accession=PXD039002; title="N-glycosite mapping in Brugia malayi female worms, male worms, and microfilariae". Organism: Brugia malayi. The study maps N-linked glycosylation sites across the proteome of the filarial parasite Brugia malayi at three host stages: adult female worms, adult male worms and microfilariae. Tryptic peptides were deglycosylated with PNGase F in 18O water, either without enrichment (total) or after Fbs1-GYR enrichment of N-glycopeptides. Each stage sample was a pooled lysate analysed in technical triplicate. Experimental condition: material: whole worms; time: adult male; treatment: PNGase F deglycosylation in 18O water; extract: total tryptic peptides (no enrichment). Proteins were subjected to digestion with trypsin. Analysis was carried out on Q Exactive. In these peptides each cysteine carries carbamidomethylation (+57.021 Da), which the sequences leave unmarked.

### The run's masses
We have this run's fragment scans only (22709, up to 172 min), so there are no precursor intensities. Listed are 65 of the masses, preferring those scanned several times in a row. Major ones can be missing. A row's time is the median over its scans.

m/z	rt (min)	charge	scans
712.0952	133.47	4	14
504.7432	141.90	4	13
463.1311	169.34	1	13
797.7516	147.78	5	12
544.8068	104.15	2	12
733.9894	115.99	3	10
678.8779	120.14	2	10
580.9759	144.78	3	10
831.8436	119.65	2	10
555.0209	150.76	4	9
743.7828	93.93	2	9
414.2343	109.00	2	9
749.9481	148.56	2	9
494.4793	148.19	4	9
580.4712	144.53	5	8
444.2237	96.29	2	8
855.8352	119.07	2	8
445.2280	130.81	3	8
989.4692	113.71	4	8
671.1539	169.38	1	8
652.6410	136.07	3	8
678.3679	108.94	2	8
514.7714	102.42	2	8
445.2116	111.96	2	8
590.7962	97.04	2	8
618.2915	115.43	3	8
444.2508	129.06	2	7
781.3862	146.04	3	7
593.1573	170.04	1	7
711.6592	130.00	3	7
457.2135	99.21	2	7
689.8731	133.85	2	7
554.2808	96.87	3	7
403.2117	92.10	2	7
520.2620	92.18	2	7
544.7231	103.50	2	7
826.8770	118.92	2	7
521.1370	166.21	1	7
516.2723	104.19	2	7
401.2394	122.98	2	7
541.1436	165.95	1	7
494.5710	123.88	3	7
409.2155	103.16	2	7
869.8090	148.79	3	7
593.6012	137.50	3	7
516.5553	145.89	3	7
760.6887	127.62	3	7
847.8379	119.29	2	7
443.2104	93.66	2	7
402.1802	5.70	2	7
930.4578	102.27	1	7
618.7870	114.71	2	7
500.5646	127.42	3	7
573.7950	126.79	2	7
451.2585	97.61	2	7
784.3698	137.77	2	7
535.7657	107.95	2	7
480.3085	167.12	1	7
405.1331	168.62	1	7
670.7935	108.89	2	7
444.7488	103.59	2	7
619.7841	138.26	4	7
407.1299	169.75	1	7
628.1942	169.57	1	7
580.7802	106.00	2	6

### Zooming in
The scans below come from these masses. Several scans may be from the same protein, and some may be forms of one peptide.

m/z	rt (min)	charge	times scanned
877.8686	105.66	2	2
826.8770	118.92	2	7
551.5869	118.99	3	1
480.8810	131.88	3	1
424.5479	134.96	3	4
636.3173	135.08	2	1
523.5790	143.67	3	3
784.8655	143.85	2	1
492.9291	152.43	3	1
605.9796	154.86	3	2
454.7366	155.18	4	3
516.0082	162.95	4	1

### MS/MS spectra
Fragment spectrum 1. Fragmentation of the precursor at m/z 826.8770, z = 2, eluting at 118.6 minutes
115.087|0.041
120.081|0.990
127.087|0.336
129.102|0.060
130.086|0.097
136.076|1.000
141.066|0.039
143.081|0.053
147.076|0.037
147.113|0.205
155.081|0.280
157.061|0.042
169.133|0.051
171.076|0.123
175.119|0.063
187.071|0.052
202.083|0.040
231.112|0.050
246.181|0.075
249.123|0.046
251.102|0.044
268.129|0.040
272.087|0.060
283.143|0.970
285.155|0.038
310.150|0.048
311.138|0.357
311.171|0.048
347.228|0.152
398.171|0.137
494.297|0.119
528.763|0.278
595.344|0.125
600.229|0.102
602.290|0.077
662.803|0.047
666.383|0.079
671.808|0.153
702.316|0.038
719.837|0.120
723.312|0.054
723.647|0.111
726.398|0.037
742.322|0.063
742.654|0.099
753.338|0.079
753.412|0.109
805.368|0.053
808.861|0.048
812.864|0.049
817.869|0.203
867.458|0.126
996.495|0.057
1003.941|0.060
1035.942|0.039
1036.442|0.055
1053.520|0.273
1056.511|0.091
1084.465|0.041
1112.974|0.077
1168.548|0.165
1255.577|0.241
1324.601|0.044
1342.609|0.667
ID: FYSSDGENSATFTVK (confidence 99%)
Source protein: Bm5067, isoform b (Bm5067, A0A1I9G323)
Annotated peaks:
115.087|0.041 = n/a
120.081|0.990 = imm. F
127.087|0.336 = n/a
129.102|0.060 = y1-H2O
130.086|0.097 = y1-NH3
136.076|1.000 = imm. Y
141.066|0.039 = n/a
143.081|0.053 = n/a
147.076|0.037 = n/a
147.113|0.205 = y1
155.081|0.280 = n/a
157.061|0.042 = n/a
169.133|0.051 = n/a
171.076|0.123 = n/a
175.119|0.063 = n/a
187.071|0.052 = GE internal
202.083|0.040 = NS internal
231.112|0.050 = TF-H2O internal
246.181|0.075 = y2
249.123|0.046 = TF internal
251.102|0.044 = YS internal
268.129|0.040 = n/a
272.087|0.060 = n/a
283.143|0.970 = a2
285.155|0.038 = n/a
310.150|0.048 = n/a
311.138|0.357 = b2
311.171|0.048 = n/a
347.228|0.152 = y3
398.171|0.137 = b3
494.297|0.119 = y4
528.763|0.278 = n/a
595.344|0.125 = y5
600.229|0.102 = b5
602.290|0.077 = n/a
662.803|0.047 = y13-H2O 2+
666.383|0.079 = y6
671.808|0.153 = y13 2+
702.316|0.038 = n/a
719.837|0.120 = n/a
723.312|0.054 = n/a
723.647|0.111 = n/a
726.398|0.037 = n/a
742.322|0.063 = n/a
742.654|0.099 = n/a
753.338|0.079 = y14 2+
753.412|0.109 = y7
805.368|0.053 = n/a
808.861|0.048 = n/a
812.864|0.049 = n/a
817.869|0.203 = prec-H2O 2+
867.458|0.126 = y8
996.495|0.057 = y9
1003.941|0.060 = n/a
1035.942|0.039 = n/a
1036.442|0.055 = n/a
1053.520|0.273 = y10
1056.511|0.091 = n/a
1084.465|0.041 = n/a
1112.974|0.077 = n/a
1168.548|0.165 = y11
1255.577|0.241 = y12
1324.601|0.044 = y13-H2O
1342.609|0.667 = y13

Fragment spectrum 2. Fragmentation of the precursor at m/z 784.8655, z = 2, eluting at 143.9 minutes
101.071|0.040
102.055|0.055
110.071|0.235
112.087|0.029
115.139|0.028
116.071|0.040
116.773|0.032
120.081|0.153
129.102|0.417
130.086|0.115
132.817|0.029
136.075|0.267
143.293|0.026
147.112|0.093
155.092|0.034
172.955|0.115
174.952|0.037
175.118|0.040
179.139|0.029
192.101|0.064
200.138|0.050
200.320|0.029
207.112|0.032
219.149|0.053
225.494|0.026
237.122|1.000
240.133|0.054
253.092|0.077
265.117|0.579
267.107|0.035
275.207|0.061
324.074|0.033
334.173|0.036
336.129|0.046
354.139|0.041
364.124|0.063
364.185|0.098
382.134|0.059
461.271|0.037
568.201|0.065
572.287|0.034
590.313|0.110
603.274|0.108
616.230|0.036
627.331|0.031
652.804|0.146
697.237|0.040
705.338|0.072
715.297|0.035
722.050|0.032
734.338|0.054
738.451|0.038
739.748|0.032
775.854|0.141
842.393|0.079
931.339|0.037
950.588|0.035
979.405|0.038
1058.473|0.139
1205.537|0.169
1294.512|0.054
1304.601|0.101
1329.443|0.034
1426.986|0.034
ID: TYVFSEHDEGEKK (confidence 99%)
Source protein: Bm5067, isoform b (Bm5067, A0A1I9G323)
Annotated peaks:
101.071|0.040 = n/a
102.055|0.055 = imm. E
110.071|0.235 = imm. H
112.087|0.029 = n/a
115.139|0.028 = n/a
116.071|0.040 = n/a
116.773|0.032 = n/a
120.081|0.153 = imm. F
129.102|0.417 = y1-H2O
130.086|0.115 = y1-NH3
132.817|0.029 = n/a
136.075|0.267 = imm. Y
143.293|0.026 = n/a
147.112|0.093 = y1
155.092|0.034 = n/a
172.955|0.115 = n/a
174.952|0.037 = n/a
175.118|0.040 = n/a
179.139|0.029 = n/a
192.101|0.064 = n/a
200.138|0.050 = n/a
200.320|0.029 = n/a
207.112|0.032 = n/a
219.149|0.053 = n/a
225.494|0.026 = n/a
237.122|1.000 = a2
240.133|0.054 = n/a
253.092|0.077 = HD internal
265.117|0.579 = b2
267.107|0.035 = EH internal
275.207|0.061 = y2
324.074|0.033 = n/a
334.173|0.036 = VFS internal
336.129|0.046 = SEH-H2O internal
354.139|0.041 = SEH internal
364.124|0.063 = EHD-H2O internal
364.185|0.098 = b3
382.134|0.059 = EHD internal
461.271|0.037 = y4
568.201|0.065 = n/a
572.287|0.034 = n/a
590.313|0.110 = y5
603.274|0.108 = y10 2+
616.230|0.036 = n/a
627.331|0.031 = n/a
652.804|0.146 = y11 2+
697.237|0.040 = n/a
705.338|0.072 = y6
715.297|0.035 = n/a
722.050|0.032 = n/a
734.338|0.054 = y12 2+
738.451|0.038 = n/a
739.748|0.032 = n/a
775.854|0.141 = prec-H2O 2+
842.393|0.079 = y7
931.339|0.037 = n/a
950.588|0.035 = n/a
979.405|0.038 = b8
1058.473|0.139 = y9
1205.537|0.169 = y10
1294.512|0.054 = b11
1304.601|0.101 = y11
1329.443|0.034 = n/a
1426.986|0.034 = n/a

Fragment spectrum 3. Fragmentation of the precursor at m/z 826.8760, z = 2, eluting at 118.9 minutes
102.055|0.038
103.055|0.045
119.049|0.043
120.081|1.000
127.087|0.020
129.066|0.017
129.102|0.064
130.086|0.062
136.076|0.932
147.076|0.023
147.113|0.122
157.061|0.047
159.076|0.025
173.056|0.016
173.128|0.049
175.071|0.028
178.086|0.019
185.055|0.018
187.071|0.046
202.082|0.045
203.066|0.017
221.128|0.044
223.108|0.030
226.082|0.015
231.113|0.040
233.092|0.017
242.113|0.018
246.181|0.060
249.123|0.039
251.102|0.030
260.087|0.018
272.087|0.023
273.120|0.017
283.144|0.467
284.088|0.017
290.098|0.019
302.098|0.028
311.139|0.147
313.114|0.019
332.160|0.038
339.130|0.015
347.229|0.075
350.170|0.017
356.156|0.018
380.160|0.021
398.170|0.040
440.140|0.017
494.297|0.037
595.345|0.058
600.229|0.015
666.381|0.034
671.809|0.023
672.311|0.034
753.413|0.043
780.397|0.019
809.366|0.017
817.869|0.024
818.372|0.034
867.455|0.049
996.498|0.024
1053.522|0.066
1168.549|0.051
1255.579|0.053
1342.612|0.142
Same precursor as scan 1 and at about the same time. The peaks in common include that scan's y7, y8, y9, y10, y11, y12, y13 and y13 2+.
ID: FYSSDGENSATFTVK (confidence 99%)
Source protein: Bm5067, isoform b (Bm5067, A0A1I9G323)
Annotated peaks:
102.055|0.038 = imm. E
103.055|0.045 = n/a
119.049|0.043 = n/a
120.081|1.000 = imm. F
127.087|0.020 = n/a
129.066|0.017 = n/a
129.102|0.064 = y1-H2O
130.086|0.062 = y1-NH3
136.076|0.932 = imm. Y
147.076|0.023 = SS-CO internal
147.113|0.122 = y1
157.061|0.047 = SS-H2O internal
159.076|0.025 = SA internal
173.056|0.016 = DG internal
173.128|0.049 = n/a
175.071|0.028 = SS internal
178.086|0.019 = n/a
185.055|0.018 = SD-H2O internal
187.071|0.046 = GE internal
202.082|0.045 = NS internal
203.066|0.017 = SD internal
221.128|0.044 = TF-CO internal
223.108|0.030 = YS-CO internal
226.082|0.015 = n/a
231.113|0.040 = TF-H2O internal
233.092|0.017 = YS-H2O internal
242.113|0.018 = n/a
246.181|0.060 = y2
249.123|0.039 = TF internal
251.102|0.030 = YS internal
260.087|0.018 = SDG internal
272.087|0.023 = SSD-H2O internal
273.120|0.017 = NSA internal
283.144|0.467 = a2
284.088|0.017 = DGE-H2O internal
290.098|0.019 = SSD internal
302.098|0.028 = DGE internal
311.139|0.147 = b2
313.114|0.019 = n/a
332.160|0.038 = TFT-H2O internal
339.130|0.015 = n/a
347.229|0.075 = y3
350.170|0.017 = TFT internal
356.156|0.018 = n/a
380.160|0.021 = b3-H2O
398.170|0.040 = b3
440.140|0.017 = n/a
494.297|0.037 = y4
595.345|0.058 = y5
600.229|0.015 = b5
666.381|0.034 = y6
671.809|0.023 = y13 2+
672.311|0.034 = y13 2+ 13C
753.413|0.043 = y7
780.397|0.019 = n/a
809.366|0.017 = n/a
817.869|0.024 = prec-H2O 2+
818.372|0.034 = prec-H2O 2+ 13C
867.455|0.049 = y8
996.498|0.024 = y9
1053.522|0.066 = y10
1168.549|0.051 = y11
1255.579|0.053 = y12
1342.612|0.142 = y13

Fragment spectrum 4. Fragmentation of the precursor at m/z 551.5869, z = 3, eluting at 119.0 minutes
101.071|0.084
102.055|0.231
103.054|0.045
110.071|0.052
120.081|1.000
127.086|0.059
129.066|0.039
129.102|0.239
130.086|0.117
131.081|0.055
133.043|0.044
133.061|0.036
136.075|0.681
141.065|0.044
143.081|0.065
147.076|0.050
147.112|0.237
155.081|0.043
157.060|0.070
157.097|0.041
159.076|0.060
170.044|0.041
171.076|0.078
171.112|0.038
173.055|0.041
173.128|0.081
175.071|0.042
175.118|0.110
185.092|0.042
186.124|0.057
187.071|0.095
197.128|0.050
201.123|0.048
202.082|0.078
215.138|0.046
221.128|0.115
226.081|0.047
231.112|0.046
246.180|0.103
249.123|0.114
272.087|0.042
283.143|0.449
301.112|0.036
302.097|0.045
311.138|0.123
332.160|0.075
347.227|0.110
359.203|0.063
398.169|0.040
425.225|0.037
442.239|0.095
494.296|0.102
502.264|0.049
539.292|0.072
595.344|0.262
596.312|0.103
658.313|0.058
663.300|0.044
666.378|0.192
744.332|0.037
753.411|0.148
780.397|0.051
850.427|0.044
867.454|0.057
The same neutral mass as scan 1, at another charge and at about the same time. Shared peaks include that scan's y1, y2, y3, y4, y5, y6, y7 and y8.
ID: FYSSDGENSATFTVK (confidence 99%)
Source protein: Bm5067, isoform b (Bm5067, A0A1I9G323)
Annotated peaks:
101.071|0.084 = n/a
102.055|0.231 = imm. E
103.054|0.045 = n/a
110.071|0.052 = n/a
120.081|1.000 = imm. F
127.086|0.059 = n/a
129.066|0.039 = n/a
129.102|0.239 = y1-H2O
130.086|0.117 = y1-NH3
131.081|0.055 = SA-CO internal
133.043|0.044 = n/a
133.061|0.036 = n/a
136.075|0.681 = imm. Y
141.065|0.044 = SA-H2O internal
143.081|0.065 = n/a
147.076|0.050 = SS-CO internal
147.112|0.237 = y1
155.081|0.043 = n/a
157.060|0.070 = SS-H2O internal
157.097|0.041 = n/a
159.076|0.060 = SA internal
170.044|0.041 = n/a
171.076|0.078 = n/a
171.112|0.038 = n/a
173.055|0.041 = DG internal
173.128|0.081 = TV-CO internal
175.071|0.042 = SS internal
175.118|0.110 = n/a
185.092|0.042 = n/a
186.124|0.057 = n/a
187.071|0.095 = GE internal
197.128|0.050 = n/a
201.123|0.048 = TV internal
202.082|0.078 = NS internal
215.138|0.046 = n/a
221.128|0.115 = TF-CO internal
226.081|0.047 = n/a
231.112|0.046 = TF-H2O internal
246.180|0.103 = y2
249.123|0.114 = TF internal
272.087|0.042 = n/a
283.143|0.449 = a2
301.112|0.036 = GEN internal
302.097|0.045 = DGE internal
311.138|0.123 = b2
332.160|0.075 = n/a
347.227|0.110 = y3
359.203|0.063 = n/a
398.169|0.040 = b3
425.225|0.037 = y8-H2O 2+
442.239|0.095 = n/a
494.296|0.102 = y4
502.264|0.049 = n/a
539.292|0.072 = n/a
595.344|0.262 = y5
596.312|0.103 = n/a
658.313|0.058 = n/a
663.300|0.044 = y13-NH3 2+
666.378|0.192 = y6
744.332|0.037 = y14-H2O 2+
753.411|0.148 = y7
780.397|0.051 = n/a
850.427|0.044 = y8-NH3
867.454|0.057 = y8

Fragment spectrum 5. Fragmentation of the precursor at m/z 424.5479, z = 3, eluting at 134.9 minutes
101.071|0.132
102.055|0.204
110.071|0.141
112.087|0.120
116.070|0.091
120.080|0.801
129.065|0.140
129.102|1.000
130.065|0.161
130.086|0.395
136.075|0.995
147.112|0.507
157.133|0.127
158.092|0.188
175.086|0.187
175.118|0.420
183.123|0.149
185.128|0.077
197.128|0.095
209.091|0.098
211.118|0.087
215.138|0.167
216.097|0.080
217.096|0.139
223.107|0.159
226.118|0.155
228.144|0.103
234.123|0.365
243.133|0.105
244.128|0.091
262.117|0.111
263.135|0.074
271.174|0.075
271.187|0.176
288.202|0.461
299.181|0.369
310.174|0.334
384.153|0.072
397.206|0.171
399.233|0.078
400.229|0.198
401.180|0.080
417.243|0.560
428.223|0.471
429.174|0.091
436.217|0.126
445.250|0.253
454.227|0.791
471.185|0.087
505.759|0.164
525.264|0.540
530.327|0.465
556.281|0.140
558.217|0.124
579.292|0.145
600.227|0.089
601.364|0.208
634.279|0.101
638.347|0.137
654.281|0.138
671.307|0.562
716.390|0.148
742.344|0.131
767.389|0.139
ID: NFDKELAGSYK (confidence 99%)
Source protein: Bm5067, isoform b (Bm5067, A0A1I9G323)
Annotated peaks:
101.071|0.132 = n/a
102.055|0.204 = imm. E
110.071|0.141 = n/a
112.087|0.120 = n/a
116.070|0.091 = n/a
120.080|0.801 = imm. F
129.065|0.140 = n/a
129.102|1.000 = y1-H2O
130.065|0.161 = n/a
130.086|0.395 = y1-NH3
136.075|0.995 = imm. Y
147.112|0.507 = y1
157.133|0.127 = n/a
158.092|0.188 = n/a
175.086|0.187 = n/a
175.118|0.420 = n/a
183.123|0.149 = n/a
185.128|0.077 = n/a
197.128|0.095 = n/a
209.091|0.098 = n/a
211.118|0.087 = n/a
215.138|0.167 = n/a
216.097|0.080 = AGS internal
217.096|0.139 = n/a
223.107|0.159 = n/a
226.118|0.155 = n/a
228.144|0.103 = n/a
234.123|0.365 = a2
243.133|0.105 = n/a
244.128|0.091 = n/a
262.117|0.111 = b2
263.135|0.074 = y5 2+
271.174|0.075 = n/a
271.187|0.176 = n/a
288.202|0.461 = n/a
299.181|0.369 = n/a
310.174|0.334 = y2
384.153|0.072 = n/a
397.206|0.171 = y3
399.233|0.078 = n/a
400.229|0.198 = n/a
401.180|0.080 = n/a
417.243|0.560 = n/a
428.223|0.471 = n/a
429.174|0.091 = n/a
436.217|0.126 = y4-H2O
445.250|0.253 = n/a
454.227|0.791 = y4
471.185|0.087 = n/a
505.759|0.164 = y9 2+
525.264|0.540 = y5
530.327|0.465 = n/a
556.281|0.140 = n/a
558.217|0.124 = n/a
579.292|0.145 = y10 2+
600.227|0.089 = n/a
601.364|0.208 = n/a
634.279|0.101 = b5
638.347|0.137 = y6
654.281|0.138 = n/a
671.307|0.562 = n/a
716.390|0.148 = n/a
742.344|0.131 = n/a
767.389|0.139 = y7
Likely interfering peptide: RAAEQDAIELR (3+, m/z 424.56): y1 175.118, b2 228.144, y2 288.202, b3 299.181, y3 417.243, b4 428.223, y4 530.327, b5 556.281, y5 601.364, b6 671.307, y6 716.390, b7 742.344

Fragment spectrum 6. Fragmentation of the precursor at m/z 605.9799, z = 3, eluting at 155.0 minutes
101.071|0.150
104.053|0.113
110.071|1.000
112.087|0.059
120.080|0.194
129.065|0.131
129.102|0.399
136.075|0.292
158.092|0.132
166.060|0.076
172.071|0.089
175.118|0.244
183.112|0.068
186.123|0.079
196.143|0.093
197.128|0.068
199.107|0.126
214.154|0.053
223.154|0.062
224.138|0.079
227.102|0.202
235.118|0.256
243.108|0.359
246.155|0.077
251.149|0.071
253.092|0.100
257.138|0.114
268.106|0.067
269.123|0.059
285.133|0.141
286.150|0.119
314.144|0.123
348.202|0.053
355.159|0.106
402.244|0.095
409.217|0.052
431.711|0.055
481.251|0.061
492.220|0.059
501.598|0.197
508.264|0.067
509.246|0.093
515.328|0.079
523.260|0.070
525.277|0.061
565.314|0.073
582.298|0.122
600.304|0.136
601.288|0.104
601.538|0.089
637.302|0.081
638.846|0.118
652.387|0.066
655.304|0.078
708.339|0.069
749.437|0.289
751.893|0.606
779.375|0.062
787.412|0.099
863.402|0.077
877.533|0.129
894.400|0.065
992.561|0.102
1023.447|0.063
ID: AGNAPEFHDKPHIVQR (confidence 99%)
Source protein: Bm5067, isoform b (Bm5067, A0A1I9G323)
Annotated peaks:
101.071|0.150 = a2
104.053|0.113 = n/a
110.071|1.000 = imm. H
112.087|0.059 = imm. R-NH3
120.080|0.194 = imm. F
129.065|0.131 = b2
129.102|0.399 = n/a
136.075|0.292 = n/a
158.092|0.132 = y1-NH3
166.060|0.076 = n/a
172.071|0.089 = GN internal
175.118|0.244 = y1
183.112|0.068 = n/a
186.123|0.079 = n/a
196.143|0.093 = n/a
197.128|0.068 = n/a
199.107|0.126 = PE-CO internal
214.154|0.053 = n/a
223.154|0.062 = HI-CO internal
224.138|0.079 = n/a
227.102|0.202 = PE internal
235.118|0.256 = PH internal
243.108|0.359 = b3
246.155|0.077 = n/a
251.149|0.071 = HI internal
253.092|0.100 = HD internal
257.138|0.114 = FH-CO internal
268.106|0.067 = n/a
269.123|0.059 = n/a
285.133|0.141 = FH internal
286.150|0.119 = y2-NH3
314.144|0.123 = b4
348.202|0.053 = PHI internal
355.159|0.106 = n/a
402.244|0.095 = y3
409.217|0.052 = n/a
431.711|0.055 = n/a
481.251|0.061 = n/a
492.220|0.059 = n/a
501.598|0.197 = n/a
508.264|0.067 = n/a
509.246|0.093 = n/a
515.328|0.079 = y4
523.260|0.070 = n/a
525.277|0.061 = y13 3+
565.314|0.073 = y9 2+
582.298|0.122 = y15 3+
600.304|0.136 = prec-NH3 3+
601.288|0.104 = n/a
601.538|0.089 = n/a
637.302|0.081 = n/a
638.846|0.118 = y10 2+
652.387|0.066 = y5
655.304|0.078 = n/a
708.339|0.069 = n/a
749.437|0.289 = y6
751.893|0.606 = y12 2+
779.375|0.062 = n/a
787.412|0.099 = y13 2+
863.402|0.077 = n/a
877.533|0.129 = y7
894.400|0.065 = n/a
992.561|0.102 = y8
1023.447|0.063 = n/a

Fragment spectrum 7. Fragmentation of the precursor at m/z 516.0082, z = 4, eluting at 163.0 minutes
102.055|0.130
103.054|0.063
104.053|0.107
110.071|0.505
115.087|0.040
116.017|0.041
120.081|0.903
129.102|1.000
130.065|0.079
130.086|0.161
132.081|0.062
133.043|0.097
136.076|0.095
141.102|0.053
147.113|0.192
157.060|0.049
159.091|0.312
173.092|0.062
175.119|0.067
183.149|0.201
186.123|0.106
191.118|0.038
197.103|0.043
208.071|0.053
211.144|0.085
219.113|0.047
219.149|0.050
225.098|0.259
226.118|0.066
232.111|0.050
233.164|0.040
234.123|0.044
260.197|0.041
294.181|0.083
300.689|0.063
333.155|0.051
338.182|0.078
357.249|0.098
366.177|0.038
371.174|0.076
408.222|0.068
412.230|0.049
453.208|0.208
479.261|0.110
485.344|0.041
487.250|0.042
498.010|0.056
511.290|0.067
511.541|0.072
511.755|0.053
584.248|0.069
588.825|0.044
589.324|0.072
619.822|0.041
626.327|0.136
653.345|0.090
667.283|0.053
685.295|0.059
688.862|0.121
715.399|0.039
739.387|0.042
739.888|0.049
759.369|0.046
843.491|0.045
ID: SHLDMTAEWFKDDKPLK (confidence 99%)
Source protein: Bm5067, isoform b (Bm5067, A0A1I9G323)
Annotated peaks:
102.055|0.130 = imm. E
103.054|0.063 = n/a
104.053|0.107 = imm. M
110.071|0.505 = imm. H
115.087|0.040 = n/a
116.017|0.041 = n/a
120.081|0.903 = imm. F
129.102|1.000 = y1-H2O
130.065|0.079 = n/a
130.086|0.161 = y1-NH3
132.081|0.062 = n/a
133.043|0.097 = n/a
136.076|0.095 = n/a
141.102|0.053 = n/a
147.113|0.192 = y1
157.060|0.049 = n/a
159.091|0.312 = imm. W
173.092|0.062 = TA internal
175.119|0.067 = n/a
183.149|0.201 = PL-CO internal
186.123|0.106 = n/a
191.118|0.038 = n/a
197.103|0.043 = a2
208.071|0.053 = n/a
211.144|0.085 = PL internal
219.113|0.047 = n/a
219.149|0.050 = n/a
225.098|0.259 = b2
226.118|0.066 = n/a
232.111|0.050 = n/a
233.164|0.040 = n/a
234.123|0.044 = n/a
260.197|0.041 = y2
294.181|0.083 = n/a
300.689|0.063 = y5 2+
333.155|0.051 = n/a
338.182|0.078 = b3
357.249|0.098 = y3
366.177|0.038 = HLD internal
371.174|0.076 = n/a
408.222|0.068 = n/a
412.230|0.049 = n/a
453.208|0.208 = b4
479.261|0.110 = n/a
485.344|0.041 = y4
487.250|0.042 = KDDK internal
498.010|0.056 = n/a
511.290|0.067 = n/a
511.541|0.072 = n/a
511.755|0.053 = prec-NH3 4+
584.248|0.069 = b5
588.825|0.044 = y9 2+
589.324|0.072 = n/a
619.822|0.041 = n/a
626.327|0.136 = n/a
653.345|0.090 = y10 2+
667.283|0.053 = b6-H2O
685.295|0.059 = b6
688.862|0.121 = y11 2+
715.399|0.039 = y6
739.387|0.042 = y12 2+
739.888|0.049 = y12 2+ 13C
759.369|0.046 = n/a
843.491|0.045 = y7

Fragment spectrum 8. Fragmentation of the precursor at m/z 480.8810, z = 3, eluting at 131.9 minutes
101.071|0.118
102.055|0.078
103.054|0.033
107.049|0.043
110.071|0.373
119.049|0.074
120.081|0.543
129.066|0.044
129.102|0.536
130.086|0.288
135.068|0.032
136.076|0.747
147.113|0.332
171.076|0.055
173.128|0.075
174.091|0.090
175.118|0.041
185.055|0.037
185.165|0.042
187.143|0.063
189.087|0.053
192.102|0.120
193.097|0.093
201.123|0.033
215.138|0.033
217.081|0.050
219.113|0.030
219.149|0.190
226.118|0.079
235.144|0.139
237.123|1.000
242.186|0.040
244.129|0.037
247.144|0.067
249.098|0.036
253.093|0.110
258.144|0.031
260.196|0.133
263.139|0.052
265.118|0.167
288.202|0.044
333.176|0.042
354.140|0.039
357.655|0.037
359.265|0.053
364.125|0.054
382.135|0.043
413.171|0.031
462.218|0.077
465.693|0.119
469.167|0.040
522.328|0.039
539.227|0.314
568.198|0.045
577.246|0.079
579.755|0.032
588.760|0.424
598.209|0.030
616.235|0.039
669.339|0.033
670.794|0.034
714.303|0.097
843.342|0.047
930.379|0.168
Compared with scan 2, the neutral mass is about 128.10 Da lighter. Shared peaks include that scan's b2 and y1. Shifted by that mass: scan 2's y4 to 333.176 (y3 here), y5 to 462.218 (y4 here), y6 to 577.246 (y5 here), y7 to 714.303 (y6 here), y9 to 930.379 (y8 here).
ID: TYVFSEHDEGEK (confidence 99%)
Source protein: Bm5067, isoform b (Bm5067, A0A1I9G323)
Annotated peaks:
101.071|0.118 = n/a
102.055|0.078 = imm. E
103.054|0.033 = n/a
107.049|0.043 = n/a
110.071|0.373 = imm. H
119.049|0.074 = n/a
120.081|0.543 = imm. F
129.066|0.044 = n/a
129.102|0.536 = y1-H2O
130.086|0.288 = y1-NH3
135.068|0.032 = n/a
136.076|0.747 = imm. Y
147.113|0.332 = y1
171.076|0.055 = n/a
173.128|0.075 = n/a
174.091|0.090 = n/a
175.118|0.041 = n/a
185.055|0.037 = n/a
185.165|0.042 = n/a
187.143|0.063 = n/a
189.087|0.053 = SE-CO internal
192.102|0.120 = n/a
193.097|0.093 = n/a
201.123|0.033 = n/a
215.138|0.033 = n/a
217.081|0.050 = SE internal
219.113|0.030 = n/a
219.149|0.190 = VF-CO internal
226.118|0.079 = n/a
235.144|0.139 = YV-CO internal
237.123|1.000 = a2
242.186|0.040 = n/a
244.129|0.037 = n/a
247.144|0.067 = VF internal
249.098|0.036 = n/a
253.093|0.110 = HD internal
258.144|0.031 = y2-H2O
260.196|0.133 = n/a
263.139|0.052 = YV internal
265.118|0.167 = b2
288.202|0.044 = n/a
333.176|0.042 = y3
354.140|0.039 = SEH internal
357.655|0.037 = y6 2+
359.265|0.053 = n/a
364.125|0.054 = EHD-H2O internal
382.135|0.043 = EHD internal
413.171|0.031 = y7-H2O 2+
462.218|0.077 = y4
465.693|0.119 = y8 2+
469.167|0.040 = SEHD internal
522.328|0.039 = n/a
539.227|0.314 = y9 2+
568.198|0.045 = n/a
577.246|0.079 = y5
579.755|0.032 = y10-H2O 2+
588.760|0.424 = y10 2+
598.209|0.030 = n/a
616.235|0.039 = n/a
669.339|0.033 = n/a
670.794|0.034 = n/a
714.303|0.097 = y6
843.342|0.047 = y7
930.379|0.168 = y8

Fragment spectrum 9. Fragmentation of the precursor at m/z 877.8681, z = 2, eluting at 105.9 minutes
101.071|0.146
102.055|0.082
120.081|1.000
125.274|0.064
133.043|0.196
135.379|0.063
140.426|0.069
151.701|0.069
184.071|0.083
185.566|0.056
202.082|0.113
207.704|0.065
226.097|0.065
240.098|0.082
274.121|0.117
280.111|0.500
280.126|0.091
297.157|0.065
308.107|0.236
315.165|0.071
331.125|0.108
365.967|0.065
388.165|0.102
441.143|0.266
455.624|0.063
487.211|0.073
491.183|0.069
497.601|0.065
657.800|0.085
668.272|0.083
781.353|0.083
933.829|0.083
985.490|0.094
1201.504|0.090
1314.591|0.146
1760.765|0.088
ID: NSEGQNEQSLNLCFD (confidence 90%)
Source protein: Bm5067, isoform b (Bm5067, A0A1I9G323)
Annotated peaks:
101.071|0.146 = imm. Q
102.055|0.082 = imm. E
120.081|1.000 = imm. F
125.274|0.064 = n/a
133.043|0.196 = imm. C(cam)
135.379|0.063 = n/a
140.426|0.069 = n/a
151.701|0.069 = n/a
184.071|0.083 = b2-H2O
185.566|0.056 = n/a
202.082|0.113 = b2
207.704|0.065 = n/a
226.097|0.065 = n/a
240.098|0.082 = n/a
274.121|0.117 = LC internal
280.111|0.500 = CF-CO internal
280.126|0.091 = n/a
297.157|0.065 = SLN-H2O internal
308.107|0.236 = CF internal
315.165|0.071 = SLN internal
331.125|0.108 = b3
365.967|0.065 = n/a
388.165|0.102 = NLC internal
441.143|0.266 = y3
455.624|0.063 = n/a
487.211|0.073 = n/a
491.183|0.069 = n/a
497.601|0.065 = n/a
657.800|0.085 = n/a
668.272|0.083 = y5
781.353|0.083 = y6
933.829|0.083 = n/a
985.490|0.094 = n/a
1201.504|0.090 = b11
1314.591|0.146 = b12
1760.765|0.088 = n/a

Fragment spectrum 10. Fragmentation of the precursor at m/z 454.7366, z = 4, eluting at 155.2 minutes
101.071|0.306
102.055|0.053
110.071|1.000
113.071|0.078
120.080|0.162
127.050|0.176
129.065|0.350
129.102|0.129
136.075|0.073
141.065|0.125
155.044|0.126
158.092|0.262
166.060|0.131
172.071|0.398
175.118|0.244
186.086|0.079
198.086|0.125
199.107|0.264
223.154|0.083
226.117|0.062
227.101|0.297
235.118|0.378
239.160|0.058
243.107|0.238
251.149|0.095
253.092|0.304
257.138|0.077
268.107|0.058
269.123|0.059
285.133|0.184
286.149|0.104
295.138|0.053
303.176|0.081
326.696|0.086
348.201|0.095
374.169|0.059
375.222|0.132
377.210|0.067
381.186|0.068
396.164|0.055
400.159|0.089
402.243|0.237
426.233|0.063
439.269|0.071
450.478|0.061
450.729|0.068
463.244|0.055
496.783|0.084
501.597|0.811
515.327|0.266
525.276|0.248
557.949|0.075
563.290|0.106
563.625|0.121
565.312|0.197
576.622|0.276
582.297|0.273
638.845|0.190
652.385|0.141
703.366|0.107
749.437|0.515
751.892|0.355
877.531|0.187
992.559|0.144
The same neutral mass as scan 6, at another charge and at about the same time. Shared peaks include scan 6's y6, y7, y8, y9 2+, y10 2+, y12 2+, y13 3+ and y15 3+.
ID: AGNAPEFHDKPHIVQR (confidence 99%)
Source protein: Bm5067, isoform b (Bm5067, A0A1I9G323)
Annotated peaks:
101.071|0.306 = a2
102.055|0.053 = imm. E
110.071|1.000 = imm. H
113.071|0.078 = n/a
120.080|0.162 = imm. F
127.050|0.176 = n/a
129.065|0.350 = b2
129.102|0.129 = n/a
136.075|0.073 = n/a
141.065|0.125 = n/a
155.044|0.126 = n/a
158.092|0.262 = y1-NH3
166.060|0.131 = n/a
172.071|0.398 = GN internal
175.118|0.244 = y1
186.086|0.079 = NA internal
198.086|0.125 = n/a
199.107|0.264 = PE-CO internal
223.154|0.083 = HI-CO internal
226.117|0.062 = n/a
227.101|0.297 = PE internal
235.118|0.378 = PH internal
239.160|0.058 = n/a
243.107|0.238 = b3
251.149|0.095 = HI internal
253.092|0.304 = HD internal
257.138|0.077 = FH-CO internal
268.107|0.058 = n/a
269.123|0.059 = n/a
285.133|0.184 = FH internal
286.149|0.104 = y2-NH3
295.138|0.053 = n/a
303.176|0.081 = y2
326.696|0.086 = y5 2+
348.201|0.095 = PHI internal
374.169|0.059 = PEF internal
375.222|0.132 = y6 2+
377.210|0.067 = y9 3+
381.186|0.068 = HDK internal
396.164|0.055 = n/a
400.159|0.089 = FHD internal
402.243|0.237 = y3
426.233|0.063 = y10 3+
439.269|0.071 = y7 2+
450.478|0.061 = prec-NH3 4+
450.729|0.068 = prec-NH3 4+ 13C
463.244|0.055 = n/a
496.783|0.084 = y8 2+
501.597|0.811 = y12 3+
515.327|0.266 = y4
525.276|0.248 = y13 3+
557.949|0.075 = n/a
563.290|0.106 = y14 3+
563.625|0.121 = y14 3+ 13C
565.312|0.197 = y9 2+
576.622|0.276 = n/a
582.297|0.273 = y15 3+
638.845|0.190 = y10 2+
652.385|0.141 = y5
703.366|0.107 = y11 2+
749.437|0.515 = y6
751.892|0.355 = y12 2+
877.531|0.187 = y7
992.559|0.144 = y8

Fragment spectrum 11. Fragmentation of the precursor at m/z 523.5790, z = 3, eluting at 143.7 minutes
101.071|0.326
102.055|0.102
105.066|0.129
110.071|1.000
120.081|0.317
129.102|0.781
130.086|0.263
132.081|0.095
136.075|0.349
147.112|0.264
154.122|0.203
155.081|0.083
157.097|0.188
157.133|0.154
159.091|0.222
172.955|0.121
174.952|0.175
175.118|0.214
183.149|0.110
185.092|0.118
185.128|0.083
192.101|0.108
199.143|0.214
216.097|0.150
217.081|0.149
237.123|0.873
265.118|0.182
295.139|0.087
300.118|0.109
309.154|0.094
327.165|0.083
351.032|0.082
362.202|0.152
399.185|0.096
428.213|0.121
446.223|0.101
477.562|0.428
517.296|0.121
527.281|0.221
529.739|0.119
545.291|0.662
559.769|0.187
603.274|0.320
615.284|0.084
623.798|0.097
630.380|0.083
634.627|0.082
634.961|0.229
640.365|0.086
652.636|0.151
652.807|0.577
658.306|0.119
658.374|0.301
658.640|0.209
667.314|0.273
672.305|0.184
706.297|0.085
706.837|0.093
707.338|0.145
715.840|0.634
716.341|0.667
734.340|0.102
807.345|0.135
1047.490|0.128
Same neutral mass as scan 2, in a different charge state and at about the same time. Shared peaks include that scan's b2, y1, y10 2+, y11 2+ and y12 2+.
ID: TYVFSEHDEGEKK (confidence 90%)
Source protein: Bm5067, isoform b (Bm5067, A0A1I9G323)
Annotated peaks:
101.071|0.326 = n/a
102.055|0.102 = imm. E
105.066|0.129 = n/a
110.071|1.000 = imm. H
120.081|0.317 = imm. F
129.102|0.781 = y1-H2O
130.086|0.263 = y1-NH3
132.081|0.095 = n/a
136.075|0.349 = imm. Y
147.112|0.264 = y1
154.122|0.203 = n/a
155.081|0.083 = n/a
157.097|0.188 = n/a
157.133|0.154 = n/a
159.091|0.222 = n/a
172.955|0.121 = n/a
174.952|0.175 = n/a
175.118|0.214 = n/a
183.149|0.110 = n/a
185.092|0.118 = n/a
185.128|0.083 = n/a
192.101|0.108 = n/a
199.143|0.214 = n/a
216.097|0.150 = n/a
217.081|0.149 = n/a
237.123|0.873 = a2
265.118|0.182 = b2
295.139|0.087 = n/a
300.118|0.109 = n/a
309.154|0.094 = n/a
327.165|0.083 = n/a
351.032|0.082 = n/a
362.202|0.152 = n/a
399.185|0.096 = n/a
428.213|0.121 = n/a
446.223|0.101 = n/a
477.562|0.428 = n/a
517.296|0.121 = n/a
527.281|0.221 = n/a
529.739|0.119 = y9 2+
545.291|0.662 = n/a
559.769|0.187 = n/a
603.274|0.320 = y10 2+
615.284|0.084 = n/a
623.798|0.097 = n/a
630.380|0.083 = n/a
634.627|0.082 = n/a
634.961|0.229 = n/a
640.365|0.086 = n/a
652.636|0.151 = n/a
652.807|0.577 = y11 2+
658.306|0.119 = n/a
658.374|0.301 = n/a
658.640|0.209 = n/a
667.314|0.273 = n/a
672.305|0.184 = n/a
706.297|0.085 = n/a
706.837|0.093 = n/a
707.338|0.145 = n/a
715.840|0.634 = n/a
716.341|0.667 = n/a
734.340|0.102 = y12 2+
807.345|0.135 = n/a
1047.490|0.128 = n/a
Likely interfering peptide: KSETVIPSQAGWNRGDSQK (4+, m/z 522.77): y3 362.202, b4 446.223, b5 545.291, b6 658.374, y9 1047.490

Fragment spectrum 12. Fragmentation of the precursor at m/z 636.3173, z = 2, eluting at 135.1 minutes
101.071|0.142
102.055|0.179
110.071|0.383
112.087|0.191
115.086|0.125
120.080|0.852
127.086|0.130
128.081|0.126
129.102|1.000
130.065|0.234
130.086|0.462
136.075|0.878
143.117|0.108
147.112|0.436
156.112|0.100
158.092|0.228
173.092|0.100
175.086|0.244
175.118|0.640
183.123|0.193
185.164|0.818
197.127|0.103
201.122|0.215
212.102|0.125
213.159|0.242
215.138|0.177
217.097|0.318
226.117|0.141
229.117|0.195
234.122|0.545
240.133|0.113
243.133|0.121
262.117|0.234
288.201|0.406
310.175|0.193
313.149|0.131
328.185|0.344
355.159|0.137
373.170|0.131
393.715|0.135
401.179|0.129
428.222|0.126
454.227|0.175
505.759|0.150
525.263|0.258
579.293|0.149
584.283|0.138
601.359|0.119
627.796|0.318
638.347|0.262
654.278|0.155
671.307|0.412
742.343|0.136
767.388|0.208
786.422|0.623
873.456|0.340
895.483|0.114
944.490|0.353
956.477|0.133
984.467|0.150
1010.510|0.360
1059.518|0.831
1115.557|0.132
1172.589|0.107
The same neutral mass as scan 5, in a different charge state and at about the same time. Recurring here: that scan's y1, y2, y4, y5, y6, y7, y9 2+ and y10 2+.
ID: NFDKELAGSYK (confidence 99%)
Source protein: Bm5067, isoform b (Bm5067, A0A1I9G323)
Annotated peaks:
101.071|0.142 = n/a
102.055|0.179 = imm. E
110.071|0.383 = n/a
112.087|0.191 = n/a
115.086|0.125 = n/a
120.080|0.852 = imm. F
127.086|0.130 = n/a
128.081|0.126 = n/a
129.102|1.000 = y1-H2O
130.065|0.234 = n/a
130.086|0.462 = y1-NH3
136.075|0.878 = imm. Y
143.117|0.108 = n/a
147.112|0.436 = y1
156.112|0.100 = n/a
158.092|0.228 = n/a
173.092|0.100 = n/a
175.086|0.244 = n/a
175.118|0.640 = n/a
183.123|0.193 = n/a
185.164|0.818 = n/a
197.127|0.103 = n/a
201.122|0.215 = n/a
212.102|0.125 = n/a
213.159|0.242 = n/a
215.138|0.177 = n/a
217.097|0.318 = n/a
226.117|0.141 = n/a
229.117|0.195 = n/a
234.122|0.545 = a2
240.133|0.113 = n/a
243.133|0.121 = n/a
262.117|0.234 = b2
288.201|0.406 = n/a
310.175|0.193 = y2
313.149|0.131 = n/a
328.185|0.344 = n/a
355.159|0.137 = DKE-H2O internal
373.170|0.131 = DKE internal
393.715|0.135 = n/a
401.179|0.129 = n/a
428.222|0.126 = n/a
454.227|0.175 = y4
505.759|0.150 = y9 2+
525.263|0.258 = y5
579.293|0.149 = y10 2+
584.283|0.138 = n/a
601.359|0.119 = n/a
627.796|0.318 = prec-NH3 2+
638.347|0.262 = y6
654.278|0.155 = n/a
671.307|0.412 = n/a
742.343|0.136 = n/a
767.388|0.208 = y7
786.422|0.623 = n/a
873.456|0.340 = n/a
895.483|0.114 = y8
944.490|0.353 = n/a
956.477|0.133 = n/a
984.467|0.150 = n/a
1010.510|0.360 = y9
1059.518|0.831 = n/a
1115.557|0.132 = n/a
1172.589|0.107 = n/a
Likely interfering peptide: RAAEQDAIELR (2+, m/z 636.34): y1 175.118, y2 288.201, b4 428.222, y5 601.359, b6 671.307, b7 742.343, b9 984.467, y10 1115.557

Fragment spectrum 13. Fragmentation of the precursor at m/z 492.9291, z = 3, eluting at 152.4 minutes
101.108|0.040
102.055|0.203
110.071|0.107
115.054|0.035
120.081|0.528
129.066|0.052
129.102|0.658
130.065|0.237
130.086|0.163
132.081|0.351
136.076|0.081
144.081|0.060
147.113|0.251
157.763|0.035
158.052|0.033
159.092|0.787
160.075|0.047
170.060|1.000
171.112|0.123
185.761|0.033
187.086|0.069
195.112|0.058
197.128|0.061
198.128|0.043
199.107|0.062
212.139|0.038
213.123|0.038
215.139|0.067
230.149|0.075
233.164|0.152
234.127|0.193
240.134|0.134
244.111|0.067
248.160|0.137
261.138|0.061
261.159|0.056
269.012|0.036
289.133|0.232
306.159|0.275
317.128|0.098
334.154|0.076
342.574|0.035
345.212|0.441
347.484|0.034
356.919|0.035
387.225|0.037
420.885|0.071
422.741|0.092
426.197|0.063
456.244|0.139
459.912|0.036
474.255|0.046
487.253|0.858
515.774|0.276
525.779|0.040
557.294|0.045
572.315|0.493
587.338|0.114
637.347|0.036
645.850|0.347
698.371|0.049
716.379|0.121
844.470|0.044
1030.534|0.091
ID: WFLGEKEIEPTK (confidence 99%)
Source protein: Bm5067, isoform b (Bm5067, A0A1I9G323)
Annotated peaks:
101.108|0.040 = imm. K
102.055|0.203 = imm. E
110.071|0.107 = n/a
115.054|0.035 = n/a
120.081|0.528 = imm. F
129.066|0.052 = n/a
129.102|0.658 = y1-H2O
130.065|0.237 = n/a
130.086|0.163 = y1-NH3
132.081|0.351 = n/a
136.076|0.081 = n/a
144.081|0.060 = n/a
147.113|0.251 = y1
157.763|0.035 = n/a
158.052|0.033 = n/a
159.092|0.787 = imm. W
160.075|0.047 = n/a
170.060|1.000 = n/a
171.112|0.123 = LG internal
185.761|0.033 = n/a
187.086|0.069 = n/a
195.112|0.058 = n/a
197.128|0.061 = n/a
198.128|0.043 = n/a
199.107|0.062 = PT internal
212.139|0.038 = n/a
213.123|0.038 = n/a
215.139|0.067 = n/a
230.149|0.075 = y2-H2O
233.164|0.152 = FL-CO internal
234.127|0.193 = n/a
240.134|0.134 = n/a
244.111|0.067 = n/a
248.160|0.137 = y2
261.138|0.061 = n/a
261.159|0.056 = FL internal
269.012|0.036 = n/a
289.133|0.232 = n/a
306.159|0.275 = a2
317.128|0.098 = n/a
334.154|0.076 = b2
342.574|0.035 = n/a
345.212|0.441 = y3
347.484|0.034 = n/a
356.919|0.035 = n/a
387.225|0.037 = n/a
420.885|0.071 = n/a
422.741|0.092 = y7 2+
426.197|0.063 = n/a
456.244|0.139 = y4-H2O
459.912|0.036 = n/a
474.255|0.046 = y4
487.253|0.858 = prec-NH3 3+
515.774|0.276 = y9 2+
525.779|0.040 = n/a
557.294|0.045 = n/a
572.315|0.493 = y10 2+
587.338|0.114 = y5
637.347|0.036 = n/a
645.850|0.347 = y11 2+
698.371|0.049 = y6-H2O
716.379|0.121 = y6
844.470|0.044 = y7
1030.534|0.091 = y9

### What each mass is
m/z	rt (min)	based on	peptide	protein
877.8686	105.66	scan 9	NSEGQNEQSLNLCFD	Bm5067, isoform b (A0A1I9G323)
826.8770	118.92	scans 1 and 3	FYSSDGENSATFTVK	Bm5067, isoform b (A0A1I9G323)
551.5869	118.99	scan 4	FYSSDGENSATFTVK	Bm5067, isoform b (A0A1I9G323)
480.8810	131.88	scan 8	TYVFSEHDEGEK	Bm5067, isoform b (A0A1I9G323)
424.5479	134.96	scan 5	NFDKELAGSYK	Bm5067, isoform b (A0A1I9G323)
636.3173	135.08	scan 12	NFDKELAGSYK	Bm5067, isoform b (A0A1I9G323)
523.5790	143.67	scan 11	TYVFSEHDEGEKK	Bm5067, isoform b (A0A1I9G323)
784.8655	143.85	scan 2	TYVFSEHDEGEKK	Bm5067, isoform b (A0A1I9G323)
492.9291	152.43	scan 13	WFLGEKEIEPTK	Bm5067, isoform b (A0A1I9G323)
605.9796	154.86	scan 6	AGNAPEFHDKPHIVQR	Bm5067, isoform b (A0A1I9G323)
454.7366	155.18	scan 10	AGNAPEFHDKPHIVQR	Bm5067, isoform b (A0A1I9G323)
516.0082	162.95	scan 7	SHLDMTAEWFKDDKPLK	Bm5067, isoform b (A0A1I9G323)

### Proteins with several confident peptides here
- Scans 1, 2, 3, 4, 5, 6, 7, 8, 9, 10, 11, 12 and 13: 8 peptides of Bm5067, isoform b (Bm5067, A0A1I9G323). These scans cover residues 55-79, 88-98, 101-131, 145-161 and 203-217 of its 217 residues.